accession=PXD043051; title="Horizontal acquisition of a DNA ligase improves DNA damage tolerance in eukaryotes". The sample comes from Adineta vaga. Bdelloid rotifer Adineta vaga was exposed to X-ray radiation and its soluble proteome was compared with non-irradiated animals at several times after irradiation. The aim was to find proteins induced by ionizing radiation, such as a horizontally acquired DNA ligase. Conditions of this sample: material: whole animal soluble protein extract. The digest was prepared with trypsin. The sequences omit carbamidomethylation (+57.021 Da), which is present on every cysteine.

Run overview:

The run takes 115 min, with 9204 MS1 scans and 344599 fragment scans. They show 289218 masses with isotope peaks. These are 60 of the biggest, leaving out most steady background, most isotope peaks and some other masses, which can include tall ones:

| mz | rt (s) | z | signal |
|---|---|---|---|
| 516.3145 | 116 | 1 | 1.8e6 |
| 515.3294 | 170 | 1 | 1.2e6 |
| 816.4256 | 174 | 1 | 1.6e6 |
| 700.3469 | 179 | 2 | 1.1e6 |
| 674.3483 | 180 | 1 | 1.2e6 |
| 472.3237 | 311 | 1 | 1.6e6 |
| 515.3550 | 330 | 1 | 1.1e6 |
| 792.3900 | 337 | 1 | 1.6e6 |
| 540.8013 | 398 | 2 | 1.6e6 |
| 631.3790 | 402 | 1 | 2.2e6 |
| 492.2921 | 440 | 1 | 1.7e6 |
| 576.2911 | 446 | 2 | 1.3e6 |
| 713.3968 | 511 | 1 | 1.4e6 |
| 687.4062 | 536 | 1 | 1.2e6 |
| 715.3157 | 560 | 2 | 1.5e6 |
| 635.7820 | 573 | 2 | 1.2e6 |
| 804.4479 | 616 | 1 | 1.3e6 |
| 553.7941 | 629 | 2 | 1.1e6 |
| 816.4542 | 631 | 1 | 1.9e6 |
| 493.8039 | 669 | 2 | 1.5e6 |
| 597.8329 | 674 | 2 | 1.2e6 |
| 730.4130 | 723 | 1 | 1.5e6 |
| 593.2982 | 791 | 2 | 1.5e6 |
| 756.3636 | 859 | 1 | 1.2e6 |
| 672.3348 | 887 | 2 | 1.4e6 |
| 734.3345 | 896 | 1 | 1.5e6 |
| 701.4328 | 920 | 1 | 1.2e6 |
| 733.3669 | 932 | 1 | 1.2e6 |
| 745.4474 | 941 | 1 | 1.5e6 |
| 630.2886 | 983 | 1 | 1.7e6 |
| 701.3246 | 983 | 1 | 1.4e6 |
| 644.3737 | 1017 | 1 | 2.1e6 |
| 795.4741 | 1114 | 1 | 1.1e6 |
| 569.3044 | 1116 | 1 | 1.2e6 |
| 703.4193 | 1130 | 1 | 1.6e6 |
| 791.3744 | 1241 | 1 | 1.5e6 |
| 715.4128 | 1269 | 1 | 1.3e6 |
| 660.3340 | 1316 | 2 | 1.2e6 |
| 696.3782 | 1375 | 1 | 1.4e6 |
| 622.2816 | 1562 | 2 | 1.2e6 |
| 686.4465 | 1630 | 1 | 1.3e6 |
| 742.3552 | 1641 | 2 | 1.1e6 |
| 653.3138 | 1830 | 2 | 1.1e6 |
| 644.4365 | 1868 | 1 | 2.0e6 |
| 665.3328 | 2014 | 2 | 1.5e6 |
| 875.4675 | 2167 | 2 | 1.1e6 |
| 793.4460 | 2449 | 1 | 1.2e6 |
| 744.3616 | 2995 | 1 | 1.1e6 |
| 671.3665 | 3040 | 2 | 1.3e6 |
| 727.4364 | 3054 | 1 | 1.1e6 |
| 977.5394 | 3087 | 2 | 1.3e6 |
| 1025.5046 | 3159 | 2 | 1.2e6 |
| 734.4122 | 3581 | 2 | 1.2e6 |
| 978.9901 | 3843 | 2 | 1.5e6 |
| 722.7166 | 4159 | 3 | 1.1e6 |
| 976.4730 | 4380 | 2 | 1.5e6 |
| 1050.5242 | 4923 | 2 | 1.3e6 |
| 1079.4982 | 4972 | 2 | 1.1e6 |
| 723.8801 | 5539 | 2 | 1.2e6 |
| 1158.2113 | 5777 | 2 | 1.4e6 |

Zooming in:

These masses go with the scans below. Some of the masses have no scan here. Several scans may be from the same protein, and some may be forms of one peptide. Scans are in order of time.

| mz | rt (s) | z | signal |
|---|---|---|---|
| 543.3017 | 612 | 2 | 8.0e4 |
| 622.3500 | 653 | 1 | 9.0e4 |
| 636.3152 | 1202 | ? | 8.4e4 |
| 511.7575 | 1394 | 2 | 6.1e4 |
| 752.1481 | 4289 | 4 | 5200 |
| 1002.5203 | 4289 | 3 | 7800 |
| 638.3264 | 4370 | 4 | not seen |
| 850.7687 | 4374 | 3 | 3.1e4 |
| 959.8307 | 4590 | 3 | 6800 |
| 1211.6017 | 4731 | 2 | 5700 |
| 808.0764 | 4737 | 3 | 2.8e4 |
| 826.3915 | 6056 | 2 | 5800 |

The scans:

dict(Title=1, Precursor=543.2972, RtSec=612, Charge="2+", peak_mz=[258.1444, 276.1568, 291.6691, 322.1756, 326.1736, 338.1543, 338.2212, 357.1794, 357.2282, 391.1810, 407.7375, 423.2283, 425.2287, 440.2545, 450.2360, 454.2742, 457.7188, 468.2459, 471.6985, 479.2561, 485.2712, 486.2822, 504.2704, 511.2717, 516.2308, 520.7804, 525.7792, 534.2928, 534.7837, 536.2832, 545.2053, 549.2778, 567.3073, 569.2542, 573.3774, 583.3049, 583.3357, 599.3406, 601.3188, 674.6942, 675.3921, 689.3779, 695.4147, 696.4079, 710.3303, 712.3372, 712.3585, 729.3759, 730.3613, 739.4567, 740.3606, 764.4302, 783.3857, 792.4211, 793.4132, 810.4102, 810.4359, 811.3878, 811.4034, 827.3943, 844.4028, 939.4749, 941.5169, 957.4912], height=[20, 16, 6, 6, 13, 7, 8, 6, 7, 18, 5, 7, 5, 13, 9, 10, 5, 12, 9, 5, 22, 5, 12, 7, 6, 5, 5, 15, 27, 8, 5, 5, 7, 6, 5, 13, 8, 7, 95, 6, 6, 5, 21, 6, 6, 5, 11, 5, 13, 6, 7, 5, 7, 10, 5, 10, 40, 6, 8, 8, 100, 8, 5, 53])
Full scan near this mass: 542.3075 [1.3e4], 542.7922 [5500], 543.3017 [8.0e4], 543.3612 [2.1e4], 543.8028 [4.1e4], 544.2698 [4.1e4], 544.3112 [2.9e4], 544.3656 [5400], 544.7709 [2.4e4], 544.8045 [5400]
Plausible peptides: {"KLNEPIDEK": "very strong, 99%"}
From: Spermidine synthase (XAT740_LOCUS973, A0A813Q492, Adineta ricciae)
Annotated peaks: 276.1568 is y2, 391.1810 is y3, 504.2704 is y4, 601.3188 is y5, 730.3613 is y6, 844.4028 is y7, 957.4912 is y8, 479.2561 is y8²⁺, 485.2712 is b4, 291.6691 is b5²⁺, 695.4147 is b6, 810.4359 is b7, 939.4749 is b8, 258.1444 is y2-H2O, 583.3049 is y5-H2O, 712.3585 is y6-H2O, 827.3943 is y7-NH3, 338.2212 is b3-H2O, 468.2459 is b4-NH3, 792.4211 is b7-H2O, 793.4132 is b7-NH3, 534.2928 is p-H2O²⁺, 534.7837 is p-NH3²⁺, 326.1736 is internal PID, 357.1794 is internal LNE

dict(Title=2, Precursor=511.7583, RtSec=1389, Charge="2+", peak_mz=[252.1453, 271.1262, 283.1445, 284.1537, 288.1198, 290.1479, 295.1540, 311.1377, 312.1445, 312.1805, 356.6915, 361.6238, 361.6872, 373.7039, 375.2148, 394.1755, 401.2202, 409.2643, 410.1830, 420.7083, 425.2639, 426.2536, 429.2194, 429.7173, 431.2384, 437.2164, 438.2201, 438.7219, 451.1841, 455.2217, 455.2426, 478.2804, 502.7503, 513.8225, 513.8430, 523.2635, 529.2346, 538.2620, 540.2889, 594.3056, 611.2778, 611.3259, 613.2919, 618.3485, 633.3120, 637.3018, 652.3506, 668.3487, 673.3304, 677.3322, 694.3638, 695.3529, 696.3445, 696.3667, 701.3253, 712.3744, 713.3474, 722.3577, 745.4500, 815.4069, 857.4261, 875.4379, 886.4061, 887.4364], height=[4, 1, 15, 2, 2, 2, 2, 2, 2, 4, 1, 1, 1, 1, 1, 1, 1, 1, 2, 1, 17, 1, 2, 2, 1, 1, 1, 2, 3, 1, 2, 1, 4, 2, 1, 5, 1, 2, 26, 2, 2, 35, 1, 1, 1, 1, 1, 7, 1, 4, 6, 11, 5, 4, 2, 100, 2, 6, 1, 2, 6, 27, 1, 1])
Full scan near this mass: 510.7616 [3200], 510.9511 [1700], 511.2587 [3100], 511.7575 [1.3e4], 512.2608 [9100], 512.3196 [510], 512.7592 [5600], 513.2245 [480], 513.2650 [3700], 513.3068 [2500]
Plausible peptides: {"FYTADIHR": "very strong, 99%"}
From: Spermidine synthase (XAT740_LOCUS973, A0A813Q492, Adineta ricciae)
Annotated peaks: 312.1805 is y2, 425.2639 is y3, 540.2889 is y4, 611.3259 is y5, 712.3744 is y6, 356.6915 is y6²⁺, 875.4379 is y7, 438.2201 is y7²⁺, 311.1377 is b2, 295.1540 is y2-NH3, 523.2635 is y4-NH3, 594.3056 is y5-NH3, 694.3638 is y6-H2O, 695.3529 is y6-NH3, 857.4261 is y7-H2O, 429.2194 is y7-H2O²⁺, 394.1755 is b3-H2O, 283.1445 is a2, 502.7503 is p-H2O²⁺, 288.1198 is internal TAD, 437.2164 is internal ADIH, 451.1841 is internal YTAD, 429.7173 is y7-H2O²⁺ isotope

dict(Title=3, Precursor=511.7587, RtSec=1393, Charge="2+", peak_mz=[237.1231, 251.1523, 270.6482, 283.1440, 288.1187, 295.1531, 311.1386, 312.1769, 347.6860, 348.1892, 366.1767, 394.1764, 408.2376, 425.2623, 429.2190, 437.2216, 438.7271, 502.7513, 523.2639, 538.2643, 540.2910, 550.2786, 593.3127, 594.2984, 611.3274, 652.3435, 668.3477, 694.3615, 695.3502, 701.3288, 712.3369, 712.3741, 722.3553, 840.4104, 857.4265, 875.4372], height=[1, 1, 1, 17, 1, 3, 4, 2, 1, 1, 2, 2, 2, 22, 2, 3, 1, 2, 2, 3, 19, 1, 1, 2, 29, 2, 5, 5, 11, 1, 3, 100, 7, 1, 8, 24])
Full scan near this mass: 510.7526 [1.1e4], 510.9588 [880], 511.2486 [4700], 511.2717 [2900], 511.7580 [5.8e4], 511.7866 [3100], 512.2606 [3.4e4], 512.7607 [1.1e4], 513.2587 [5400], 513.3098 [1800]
The same precursor as scan 2 and at about the same time. Recurring here: scan 2's b2, y2, y3, y4, y5, y6 and y7.
Plausible peptides: {"FYTADIHR": "very strong, 99%"}
From: Spermidine synthase (XAT740_LOCUS973, A0A813Q492, Adineta ricciae)
Annotated peaks: 312.1769 is y2, 425.2623 is y3, 540.2910 is y4, 270.6482 is y4²⁺, 611.3274 is y5, 712.3741 is y6, 875.4372 is y7, 311.1386 is b2, 295.1531 is y2-NH3, 408.2376 is y3-NH3, 523.2639 is y4-NH3, 593.3127 is y5-H2O, 594.2984 is y5-NH3, 694.3615 is y6-H2O, 695.3502 is y6-NH3, 347.6860 is y6-H2O²⁺, 857.4265 is y7-H2O, 429.2190 is y7-H2O²⁺, 394.1764 is b3-H2O, 283.1440 is a2, 502.7513 is p-H2O²⁺, 251.1523 is internal IH, 288.1187 is internal TAD, 366.1767 is internal DIH

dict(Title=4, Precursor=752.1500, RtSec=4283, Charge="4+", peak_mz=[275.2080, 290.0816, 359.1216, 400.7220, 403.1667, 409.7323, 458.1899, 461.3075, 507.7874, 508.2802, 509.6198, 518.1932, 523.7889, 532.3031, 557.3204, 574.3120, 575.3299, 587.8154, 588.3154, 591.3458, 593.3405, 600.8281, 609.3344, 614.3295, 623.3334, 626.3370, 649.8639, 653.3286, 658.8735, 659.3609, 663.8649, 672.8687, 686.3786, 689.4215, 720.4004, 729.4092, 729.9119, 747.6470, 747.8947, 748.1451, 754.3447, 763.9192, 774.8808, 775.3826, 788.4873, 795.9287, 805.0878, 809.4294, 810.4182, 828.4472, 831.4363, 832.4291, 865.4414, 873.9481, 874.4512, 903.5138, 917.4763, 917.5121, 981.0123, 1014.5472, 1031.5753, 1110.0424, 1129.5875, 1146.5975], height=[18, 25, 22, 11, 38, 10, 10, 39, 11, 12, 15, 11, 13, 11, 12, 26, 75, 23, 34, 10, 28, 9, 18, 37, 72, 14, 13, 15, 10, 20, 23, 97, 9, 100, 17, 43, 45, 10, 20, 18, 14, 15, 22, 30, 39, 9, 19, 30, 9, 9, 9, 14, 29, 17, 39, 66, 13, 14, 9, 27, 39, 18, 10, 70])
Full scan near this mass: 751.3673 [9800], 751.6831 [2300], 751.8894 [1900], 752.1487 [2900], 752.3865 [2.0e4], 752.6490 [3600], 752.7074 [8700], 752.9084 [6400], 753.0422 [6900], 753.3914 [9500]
Plausible peptides: {"EVVKHPQVEQAVLCEIDQDVIDVSKK": "very strong, 99%"}
From: Spermidine synthase (XAT740_LOCUS973, A0A813Q492, Adineta ricciae)
Annotated peaks: 275.2080 is y2, 461.3075 is y4, 689.4215 is y6, 788.4873 is y7, 903.5138 is y8, 1031.5753 is y9, 1146.5975 is y10, 774.8808 is y13²⁺, 831.4363 is y14²⁺, 805.0878 is y21³⁺, 593.3405 is b5, 409.7323 is b7²⁺, 917.5121 is b8, 523.7889 is b9²⁺, 587.8154 is b10²⁺, 623.3334 is b11²⁺, 672.8687 is b12²⁺, 729.4092 is b13²⁺, 809.4294 is b14²⁺, 873.9481 is b15²⁺, 1014.5472 is y9-NH3, 1129.5875 is y10-NH3, 575.3299 is b5-H2O, 400.7220 is b7-H2O²⁺, 614.3295 is b11-H2O²⁺, 663.8649 is b12-H2O²⁺, 720.4004 is b13-H2O²⁺, 865.4414 is b15-NH3²⁺, 747.6470 is p-H2O⁴⁺, 747.8947 is p-NH3⁴⁺, 290.0816 is internal CE, 359.1216 is internal DQD, 403.1667 is internal LCE, 458.1899 is internal DQDV, 518.1932 is internal CEID, 653.3286 is internal PQVEQA, 729.9119 is b13²⁺ isotope, 748.1451 is p-NH3⁴⁺ isotope, 775.3826 is y13²⁺ isotope

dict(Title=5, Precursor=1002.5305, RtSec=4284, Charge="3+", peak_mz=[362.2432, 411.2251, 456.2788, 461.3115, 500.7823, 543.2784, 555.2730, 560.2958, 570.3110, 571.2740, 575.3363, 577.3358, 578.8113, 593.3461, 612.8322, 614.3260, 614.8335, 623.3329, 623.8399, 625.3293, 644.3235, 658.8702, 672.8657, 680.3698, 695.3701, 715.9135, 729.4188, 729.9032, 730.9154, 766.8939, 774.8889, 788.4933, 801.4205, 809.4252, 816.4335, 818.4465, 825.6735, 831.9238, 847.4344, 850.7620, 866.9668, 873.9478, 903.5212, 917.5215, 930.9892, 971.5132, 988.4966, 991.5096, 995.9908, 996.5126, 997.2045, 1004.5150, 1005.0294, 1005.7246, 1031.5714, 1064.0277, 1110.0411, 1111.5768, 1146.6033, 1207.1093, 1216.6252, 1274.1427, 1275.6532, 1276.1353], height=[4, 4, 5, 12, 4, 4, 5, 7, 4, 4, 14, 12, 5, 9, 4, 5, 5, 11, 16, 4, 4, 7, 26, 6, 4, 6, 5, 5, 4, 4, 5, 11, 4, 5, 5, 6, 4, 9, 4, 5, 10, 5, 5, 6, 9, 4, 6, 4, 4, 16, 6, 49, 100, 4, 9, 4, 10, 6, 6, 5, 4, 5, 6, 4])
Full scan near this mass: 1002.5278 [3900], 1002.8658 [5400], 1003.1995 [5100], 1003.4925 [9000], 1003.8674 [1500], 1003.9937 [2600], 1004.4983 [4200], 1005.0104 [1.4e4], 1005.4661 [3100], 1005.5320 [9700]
The same neutral mass as scan 4, in a different charge state and at about the same time. The peaks in common include scan 4's b14²⁺, b15²⁺, y4, y7, y8, y9, y10 and y13²⁺.
Plausible peptides: {"EVVKHPQVEQAVLCEIDQDVIDVSKK": "very strong, 99%"}
From: Spermidine synthase (XAT740_LOCUS973, A0A813Q492, Adineta ricciae)
Annotated peaks: 362.2432 is y3, 461.3115 is y4, 788.4933 is y7, 903.5212 is y8, 1031.5714 is y9, 1146.6033 is y10, 774.8889 is y13²⁺, 1207.1093 is y21²⁺, 1275.6532 is y22²⁺, 456.2788 is b4, 593.3461 is b5, 818.4465 is b7, 917.5215 is b8, 623.3329 is b11²⁺, 672.8657 is b12²⁺, 729.4188 is b13²⁺, 809.4252 is b14²⁺, 873.9478 is b15²⁺, 971.5132 is y17-H2O²⁺, 575.3363 is b5-H2O, 801.4205 is b7-NH3, 578.8113 is b10-H2O²⁺, 614.3260 is b11-H2O²⁺, 996.5126 is p-H2O³⁺, 614.8335 is b11-H2O²⁺ isotope, 623.8399 is b11²⁺ isotope

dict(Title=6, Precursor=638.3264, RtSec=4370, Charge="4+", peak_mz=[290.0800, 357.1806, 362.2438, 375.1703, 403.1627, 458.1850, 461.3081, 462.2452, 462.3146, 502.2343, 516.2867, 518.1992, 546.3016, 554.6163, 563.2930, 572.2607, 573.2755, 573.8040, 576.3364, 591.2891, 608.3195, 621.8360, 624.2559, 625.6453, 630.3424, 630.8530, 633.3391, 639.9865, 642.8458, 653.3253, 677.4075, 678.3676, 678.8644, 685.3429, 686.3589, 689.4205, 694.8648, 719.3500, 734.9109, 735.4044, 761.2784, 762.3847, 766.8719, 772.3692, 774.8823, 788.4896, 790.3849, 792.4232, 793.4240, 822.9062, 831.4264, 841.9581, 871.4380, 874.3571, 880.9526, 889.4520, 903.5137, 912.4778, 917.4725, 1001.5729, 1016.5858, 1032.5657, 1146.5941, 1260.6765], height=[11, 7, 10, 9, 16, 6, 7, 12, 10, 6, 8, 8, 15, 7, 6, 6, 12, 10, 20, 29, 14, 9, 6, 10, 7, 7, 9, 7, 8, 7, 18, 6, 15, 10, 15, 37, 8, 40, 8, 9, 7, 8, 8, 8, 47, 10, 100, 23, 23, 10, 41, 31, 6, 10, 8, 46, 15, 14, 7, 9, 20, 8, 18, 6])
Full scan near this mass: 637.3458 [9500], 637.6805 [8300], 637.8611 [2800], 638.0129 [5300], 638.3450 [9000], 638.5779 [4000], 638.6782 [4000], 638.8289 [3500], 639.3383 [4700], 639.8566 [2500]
Relative to scan 5, this peptide measures about 455.29 Da lighter. Recurring here: scan 5's y3, y4, y7, y8, y10 and y13²⁺.
Plausible peptides: {"HPQVEQAVLCEIDQDVIDVSKK": "very strong, 99%"}
From: Spermidine synthase (XAT740_LOCUS973, A0A813Q492, Adineta ricciae)
Annotated peaks: 362.2438 is y3, 461.3081 is y4, 576.3364 is y5, 689.4205 is y6, 788.4896 is y7, 903.5137 is y8, 516.2867 is y9²⁺, 1146.5941 is y10, 573.8040 is y10²⁺, 630.3424 is y11²⁺, 694.8648 is y12²⁺, 774.8823 is y13²⁺, 831.4264 is y14²⁺, 554.6163 is y14³⁺, 880.9526 is y15²⁺, 462.2452 is b4, 591.2891 is b5, 719.3500 is b6, 790.3849 is b7, 889.4520 is b8, 621.8360 is y11-NH3²⁺, 686.3589 is y12-NH3²⁺, 822.9062 is y14-NH3²⁺, 573.2755 is b5-H2O, 772.3692 is b7-H2O, 871.4380 is b8-H2O, 563.2930 is a5, 762.3847 is a7, 290.0800 is internal CE, 403.1627 is internal LCE, 458.1850 is internal DQDV, 502.2343 is internal VLCE, 653.3253 is internal PQVEQA

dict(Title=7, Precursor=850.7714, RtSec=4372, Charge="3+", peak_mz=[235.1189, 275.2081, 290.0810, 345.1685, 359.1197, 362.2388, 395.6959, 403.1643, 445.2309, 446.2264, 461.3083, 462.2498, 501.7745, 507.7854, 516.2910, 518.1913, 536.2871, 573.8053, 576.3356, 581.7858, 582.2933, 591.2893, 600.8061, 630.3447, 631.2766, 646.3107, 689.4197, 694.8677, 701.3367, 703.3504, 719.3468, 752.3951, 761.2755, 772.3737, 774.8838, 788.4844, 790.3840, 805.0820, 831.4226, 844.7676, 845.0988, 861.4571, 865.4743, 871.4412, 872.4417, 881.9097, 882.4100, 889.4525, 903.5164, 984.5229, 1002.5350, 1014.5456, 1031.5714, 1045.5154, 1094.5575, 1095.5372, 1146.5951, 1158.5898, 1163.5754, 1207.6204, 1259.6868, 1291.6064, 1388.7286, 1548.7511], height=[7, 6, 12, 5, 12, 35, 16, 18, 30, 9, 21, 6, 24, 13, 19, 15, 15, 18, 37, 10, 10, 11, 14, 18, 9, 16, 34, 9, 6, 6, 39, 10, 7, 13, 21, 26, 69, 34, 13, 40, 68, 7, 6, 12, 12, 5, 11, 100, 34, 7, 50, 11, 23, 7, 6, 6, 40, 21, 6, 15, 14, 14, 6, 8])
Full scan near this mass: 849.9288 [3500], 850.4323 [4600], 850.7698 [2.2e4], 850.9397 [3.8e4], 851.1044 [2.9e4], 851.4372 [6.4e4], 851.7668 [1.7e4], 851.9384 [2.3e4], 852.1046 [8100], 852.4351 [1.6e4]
The same neutral mass as scan 6, in a different charge state and at about the same time. Recurring here: scan 6's y8, y9²⁺, y10, y10²⁺, y11²⁺, y12²⁺, y13²⁺ and y14²⁺.
Plausible peptides: {"HPQVEQAVLCEIDQDVIDVSKK": "very strong, 99%"}
From: Spermidine synthase (XAT740_LOCUS973, A0A813Q492, Adineta ricciae)
Annotated peaks: 275.2081 is y2, 362.2388 is y3, 461.3083 is y4, 576.3356 is y5, 689.4197 is y6, 788.4844 is y7, 903.5164 is y8, 1031.5714 is y9, 516.2910 is y9²⁺, 1146.5951 is y10, 573.8053 is y10²⁺, 1259.6868 is y11, 630.3447 is y11²⁺, 1388.7286 is y12, 694.8677 is y12²⁺, 1548.7511 is y13, 774.8838 is y13²⁺, 831.4226 is y14²⁺, 1094.5575 is y19²⁺, 1158.5898 is y20²⁺, 805.0820 is y21³⁺, 235.1189 is b2, 462.2498 is b4, 591.2893 is b5, 719.3468 is b6, 790.3840 is b7, 395.6959 is b7²⁺, 889.4525 is b8, 445.2309 is b8²⁺, 1002.5350 is b9, 501.7745 is b9²⁺, 581.7858 is b10²⁺, 1291.6064 is b11, 646.3107 is b11²⁺, 881.9097 is b15²⁺, 1014.5456 is y9-NH3, 345.1685 is b3-H2O, 701.3367 is b6-H2O, 772.3737 is b7-H2O, 871.4412 is b8-H2O, 984.5229 is b9-H2O, 861.4571 is a8, 844.7676 is p-H2O³⁺, 845.0988 is p-NH3³⁺, 290.0810 is internal CE, 359.1197 is internal DQD, 403.1643 is internal LCE, 518.1913 is internal CEID, 872.4417 is b8-H2O isotope, 882.4100 is b15²⁺ isotope

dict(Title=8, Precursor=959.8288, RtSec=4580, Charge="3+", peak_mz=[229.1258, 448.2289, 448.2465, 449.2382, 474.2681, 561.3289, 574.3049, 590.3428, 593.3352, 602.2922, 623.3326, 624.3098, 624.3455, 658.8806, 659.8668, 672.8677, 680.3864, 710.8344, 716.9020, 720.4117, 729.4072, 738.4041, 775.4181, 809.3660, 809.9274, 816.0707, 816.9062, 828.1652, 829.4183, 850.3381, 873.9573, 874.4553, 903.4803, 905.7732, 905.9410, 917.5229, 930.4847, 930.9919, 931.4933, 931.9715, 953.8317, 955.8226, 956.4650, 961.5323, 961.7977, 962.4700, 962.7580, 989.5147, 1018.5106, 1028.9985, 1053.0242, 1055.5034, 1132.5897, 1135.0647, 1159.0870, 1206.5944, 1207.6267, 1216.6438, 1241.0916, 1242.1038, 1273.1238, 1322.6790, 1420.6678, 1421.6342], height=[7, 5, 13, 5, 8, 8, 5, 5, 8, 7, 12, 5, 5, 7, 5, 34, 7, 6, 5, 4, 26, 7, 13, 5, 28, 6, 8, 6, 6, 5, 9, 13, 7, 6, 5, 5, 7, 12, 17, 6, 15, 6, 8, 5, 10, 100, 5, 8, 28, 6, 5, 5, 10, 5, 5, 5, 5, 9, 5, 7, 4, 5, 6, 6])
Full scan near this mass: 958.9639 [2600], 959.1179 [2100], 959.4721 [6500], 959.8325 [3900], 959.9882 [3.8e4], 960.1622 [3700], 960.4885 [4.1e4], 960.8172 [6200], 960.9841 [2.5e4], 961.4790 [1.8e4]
Against scan 5, the neutral mass is about 128.11 Da lighter. Shared peaks include that scan's b5, b8, b11²⁺, b12²⁺, b13²⁺ and b15²⁺. Moved by the same mass, divided by the ion's charge: that scan's y8 to 775.4181 (y7 here), y9 to 903.4803 (y8 here), y10 to 1018.5106 (y9 here), y13²⁺ to 710.8344 (y12²⁺ here).
Plausible peptides: {"EVVKHPQVEQAVLCEIDQDVIDVSK": "very strong, 99%"}
From: Spermidine synthase (XAT740_LOCUS973, A0A813Q492, Adineta ricciae)
Annotated peaks: 448.2465 is y4, 561.3289 is y5, 775.4181 is y7, 903.4803 is y8, 1018.5106 is y9, 1420.6678 is y12, 710.8344 is y12²⁺, 816.9062 is y14²⁺, 593.3352 is b5, 917.5229 is b8, 623.3326 is b11²⁺, 672.8677 is b12²⁺, 729.4072 is b13²⁺, 873.9573 is b15²⁺, 930.4847 is b16²⁺, 1159.0870 is b20²⁺, 1273.1238 is b22²⁺, 1322.6790 is b23²⁺, 720.4117 is b13-H2O²⁺, 1206.5944 is b21-H2O²⁺, 953.8317 is p-H2O³⁺, 874.4553 is b15²⁺ isotope, 930.9919 is b16²⁺ isotope, 931.4933 is b16²⁺ 2nd isotope

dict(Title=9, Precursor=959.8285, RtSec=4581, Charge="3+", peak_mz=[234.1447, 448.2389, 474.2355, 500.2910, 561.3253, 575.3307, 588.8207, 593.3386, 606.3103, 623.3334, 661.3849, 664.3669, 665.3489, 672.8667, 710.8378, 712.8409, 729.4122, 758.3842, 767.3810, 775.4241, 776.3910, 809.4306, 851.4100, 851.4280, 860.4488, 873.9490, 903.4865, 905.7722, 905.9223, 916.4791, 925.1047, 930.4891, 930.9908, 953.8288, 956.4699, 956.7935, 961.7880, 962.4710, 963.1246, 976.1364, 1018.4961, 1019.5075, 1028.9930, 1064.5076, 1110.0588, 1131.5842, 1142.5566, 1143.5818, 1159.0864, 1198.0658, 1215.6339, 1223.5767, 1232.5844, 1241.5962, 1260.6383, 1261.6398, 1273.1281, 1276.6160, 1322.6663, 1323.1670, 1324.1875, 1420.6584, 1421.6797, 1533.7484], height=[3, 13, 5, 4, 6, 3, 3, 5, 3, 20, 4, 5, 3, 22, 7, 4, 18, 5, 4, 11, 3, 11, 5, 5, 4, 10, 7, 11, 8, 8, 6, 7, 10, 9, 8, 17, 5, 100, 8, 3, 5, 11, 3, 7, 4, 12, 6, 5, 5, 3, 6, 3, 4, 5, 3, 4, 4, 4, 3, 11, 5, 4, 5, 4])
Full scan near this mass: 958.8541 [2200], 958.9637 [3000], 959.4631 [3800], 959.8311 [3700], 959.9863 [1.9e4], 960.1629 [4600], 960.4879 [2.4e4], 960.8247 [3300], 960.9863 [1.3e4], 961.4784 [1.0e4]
The same precursor as scan 8 and at about the same time. The peaks in common include scan 8's b23²⁺, y4, y5, y7, y8, y9, y12 and y12²⁺.
Plausible peptides: {"EVVKHPQVEQAVLCEIDQDVIDVSK": "very strong, 99%"}
From: Spermidine synthase (XAT740_LOCUS973, A0A813Q492, Adineta ricciae)
Annotated peaks: 234.1447 is y2, 448.2389 is y4, 561.3253 is y5, 775.4241 is y7, 903.4865 is y8, 1018.4961 is y9, 1131.5842 is y10, 1260.6383 is y11, 1420.6584 is y12, 710.8378 is y12²⁺, 1533.7484 is y13, 767.3810 is y13²⁺, 593.3386 is b5, 623.3334 is b11²⁺, 672.8667 is b12²⁺, 729.4122 is b13²⁺, 809.4306 is b14²⁺, 873.9490 is b15²⁺, 930.4891 is b16²⁺, 1159.0864 is b20²⁺, 1215.6339 is b21²⁺, 1273.1281 is b22²⁺, 1322.6663 is b23²⁺, 758.3842 is y7-NH3, 575.3307 is b5-H2O, 664.3669 is b12-NH3²⁺, 953.8288 is p-H2O³⁺, 930.9908 is b16²⁺ isotope

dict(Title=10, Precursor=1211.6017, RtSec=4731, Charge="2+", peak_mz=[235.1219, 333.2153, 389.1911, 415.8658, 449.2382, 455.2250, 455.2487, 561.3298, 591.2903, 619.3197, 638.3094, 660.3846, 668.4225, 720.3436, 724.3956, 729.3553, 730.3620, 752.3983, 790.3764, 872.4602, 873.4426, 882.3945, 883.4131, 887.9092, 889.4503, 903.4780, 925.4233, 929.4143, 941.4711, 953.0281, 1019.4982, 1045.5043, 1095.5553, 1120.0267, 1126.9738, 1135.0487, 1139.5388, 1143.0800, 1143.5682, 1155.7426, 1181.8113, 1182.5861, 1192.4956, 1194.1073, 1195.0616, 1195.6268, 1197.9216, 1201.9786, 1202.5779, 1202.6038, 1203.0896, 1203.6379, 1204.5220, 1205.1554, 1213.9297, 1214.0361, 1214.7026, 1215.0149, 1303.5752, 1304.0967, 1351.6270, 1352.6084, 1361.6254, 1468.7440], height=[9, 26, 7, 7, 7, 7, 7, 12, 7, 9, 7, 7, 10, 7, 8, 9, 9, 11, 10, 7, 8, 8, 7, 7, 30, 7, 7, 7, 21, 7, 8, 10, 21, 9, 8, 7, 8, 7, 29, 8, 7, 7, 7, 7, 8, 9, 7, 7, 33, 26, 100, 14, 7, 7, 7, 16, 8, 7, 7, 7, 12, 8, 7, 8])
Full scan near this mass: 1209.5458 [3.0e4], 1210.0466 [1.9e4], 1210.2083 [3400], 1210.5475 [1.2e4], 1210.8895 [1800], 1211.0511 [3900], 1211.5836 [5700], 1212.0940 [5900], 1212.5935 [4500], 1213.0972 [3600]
Against scan 6, the neutral mass is about 128.09 Da lighter. Shared peaks include that scan's b5, b7 and b8. Moved by the same mass: that scan's y4 to 333.2153 (y3 here), y6 to 561.3298 (y5 here).
Plausible peptides: {"HPQVEQAVLCEIDQDVIDVSK": "strong, 90%"}
From: Spermidine synthase (XAT740_LOCUS973, A0A813Q492, Adineta ricciae)
Annotated peaks: 333.2153 is y3, 561.3298 is y5, 660.3846 is y6, 903.4780 is y8, 1143.0800 is y20²⁺, 235.1219 is b2, 591.2903 is b5, 790.3764 is b7, 889.4503 is b8, 1045.5043 is b18²⁺, 1202.6038 is p-H2O²⁺, 1203.0896 is p-NH3²⁺

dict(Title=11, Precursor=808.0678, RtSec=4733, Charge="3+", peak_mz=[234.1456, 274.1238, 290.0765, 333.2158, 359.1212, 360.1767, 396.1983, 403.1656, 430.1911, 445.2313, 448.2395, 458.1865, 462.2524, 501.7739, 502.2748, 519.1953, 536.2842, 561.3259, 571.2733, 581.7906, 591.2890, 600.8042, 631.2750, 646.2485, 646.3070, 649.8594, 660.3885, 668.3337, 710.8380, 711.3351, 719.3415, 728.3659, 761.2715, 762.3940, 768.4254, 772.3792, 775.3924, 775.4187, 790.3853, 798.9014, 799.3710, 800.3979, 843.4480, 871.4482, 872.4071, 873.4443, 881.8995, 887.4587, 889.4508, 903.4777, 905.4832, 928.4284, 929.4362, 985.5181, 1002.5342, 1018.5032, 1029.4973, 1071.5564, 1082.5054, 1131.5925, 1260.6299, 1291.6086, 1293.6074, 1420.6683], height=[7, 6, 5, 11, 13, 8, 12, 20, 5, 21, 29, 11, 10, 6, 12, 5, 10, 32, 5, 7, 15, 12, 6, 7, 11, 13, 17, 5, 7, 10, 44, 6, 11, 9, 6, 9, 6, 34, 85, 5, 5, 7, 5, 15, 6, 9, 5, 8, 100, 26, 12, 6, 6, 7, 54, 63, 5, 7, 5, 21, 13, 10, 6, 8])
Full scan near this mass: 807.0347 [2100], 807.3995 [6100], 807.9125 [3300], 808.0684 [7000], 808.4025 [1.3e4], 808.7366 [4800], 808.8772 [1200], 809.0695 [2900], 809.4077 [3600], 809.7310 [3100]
Same neutral mass as scan 10, in a different charge state and at about the same time. The peaks in common include that scan's b5, b7, b8, y3, y5, y6 and y8.
Plausible peptides: {"HPQVEQAVLCEIDQDVIDVSK": "very strong, 99%"}
From: Spermidine synthase (XAT740_LOCUS973, A0A813Q492, Adineta ricciae)
Annotated peaks: 234.1456 is y2, 333.2158 is y3, 448.2395 is y4, 561.3259 is y5, 660.3885 is y6, 775.4187 is y7, 903.4777 is y8, 1018.5032 is y9, 1131.5925 is y10, 1260.6299 is y11, 1420.6683 is y12, 710.8380 is y12²⁺, 462.2524 is b4, 591.2890 is b5, 719.3415 is b6, 360.1767 is b6²⁺, 790.3853 is b7, 889.4508 is b8, 445.2313 is b8²⁺, 1002.5342 is b9, 501.7739 is b9²⁺, 581.7906 is b10²⁺, 1291.6086 is b11, 646.3070 is b11²⁺, 881.8995 is b15²⁺, 772.3792 is b7-H2O, 871.4482 is b8-H2O, 985.5181 is b9-NH3, 762.3940 is a7, 274.1238 is internal LC, 359.1212 is internal DQD, 403.1656 is internal LCE, 458.1865 is internal DQDV, 711.3351 is y12²⁺ isotope

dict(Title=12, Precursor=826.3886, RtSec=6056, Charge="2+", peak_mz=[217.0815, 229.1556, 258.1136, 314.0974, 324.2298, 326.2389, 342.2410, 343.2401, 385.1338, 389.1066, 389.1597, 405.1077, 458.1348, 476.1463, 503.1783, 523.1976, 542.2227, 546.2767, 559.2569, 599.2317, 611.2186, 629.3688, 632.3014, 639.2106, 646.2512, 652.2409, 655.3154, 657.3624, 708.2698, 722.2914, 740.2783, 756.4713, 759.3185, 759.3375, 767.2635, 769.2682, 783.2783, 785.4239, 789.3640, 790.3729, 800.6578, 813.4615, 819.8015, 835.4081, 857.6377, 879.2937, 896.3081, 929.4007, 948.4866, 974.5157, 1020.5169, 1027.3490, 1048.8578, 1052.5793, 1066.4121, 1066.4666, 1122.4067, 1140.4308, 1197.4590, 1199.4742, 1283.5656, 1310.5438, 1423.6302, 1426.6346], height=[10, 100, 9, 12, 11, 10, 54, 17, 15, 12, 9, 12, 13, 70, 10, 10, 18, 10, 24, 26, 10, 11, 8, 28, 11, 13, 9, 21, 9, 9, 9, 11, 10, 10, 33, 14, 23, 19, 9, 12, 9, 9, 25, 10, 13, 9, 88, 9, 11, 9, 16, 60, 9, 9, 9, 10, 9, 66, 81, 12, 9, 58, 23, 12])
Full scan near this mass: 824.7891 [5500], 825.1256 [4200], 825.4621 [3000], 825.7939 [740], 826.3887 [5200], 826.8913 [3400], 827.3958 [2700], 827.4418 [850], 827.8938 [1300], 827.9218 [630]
Plausible peptides: {"DECAYQEMLGLLPL": "very strong, 99%"}
From: Spermidine synthase (XAT740_LOCUS973, A0A813Q492, Adineta ricciae)
Annotated peaks: 229.1556 is y2, 342.2410 is y3, 756.4713 is y7, 405.1077 is b3, 476.1463 is b4, 639.2106 is b5, 767.2635 is b6, 896.3081 is b7, 1027.3490 is b8, 1140.4308 is b9, 1197.4590 is b10, 1310.5438 is b11, 1423.6302 is b12, 324.2298 is y3-H2O, 458.1348 is b4-H2O, 879.2937 is b7-NH3, 217.0815 is a2, 611.2186 is a5, 523.1976 is internal CAYQ

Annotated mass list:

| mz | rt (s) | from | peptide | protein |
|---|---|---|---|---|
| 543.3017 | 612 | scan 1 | KLNEPIDEK | Spermidine synthase (A0A813Q492) |
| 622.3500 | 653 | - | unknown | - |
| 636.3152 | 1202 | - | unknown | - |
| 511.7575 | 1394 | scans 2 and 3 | FYTADIHR | Spermidine synthase (A0A813Q492) |
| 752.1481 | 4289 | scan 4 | EVVKHPQVEQAVLCEIDQDVIDVSKK | Spermidine synthase (A0A813Q492) |
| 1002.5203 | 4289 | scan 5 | EVVKHPQVEQAVLCEIDQDVIDVSKK | Spermidine synthase (A0A813Q492) |
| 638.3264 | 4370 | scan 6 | HPQVEQAVLCEIDQDVIDVSKK | Spermidine synthase (A0A813Q492) |
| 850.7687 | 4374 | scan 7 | HPQVEQAVLCEIDQDVIDVSKK | Spermidine synthase (A0A813Q492) |
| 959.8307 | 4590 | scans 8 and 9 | EVVKHPQVEQAVLCEIDQDVIDVSK | Spermidine synthase (A0A813Q492) |
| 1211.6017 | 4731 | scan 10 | HPQVEQAVLCEIDQDVIDVSK | Spermidine synthase (A0A813Q492) |
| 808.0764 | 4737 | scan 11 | HPQVEQAVLCEIDQDVIDVSK | Spermidine synthase (A0A813Q492) |
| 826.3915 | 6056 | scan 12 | DECAYQEMLGLLPL | Spermidine synthase (A0A813Q492) |

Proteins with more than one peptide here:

- Scans 1, 2, 3, 4, 5, 6, 7, 8, 9, 10, 11 and 12: 7 peptides of Spermidine synthase (XAT740_LOCUS973, A0A813Q492, Adineta ricciae). These scans cover residues 66-79, 101-126, 250-258 and 267-274 of its 290 residues.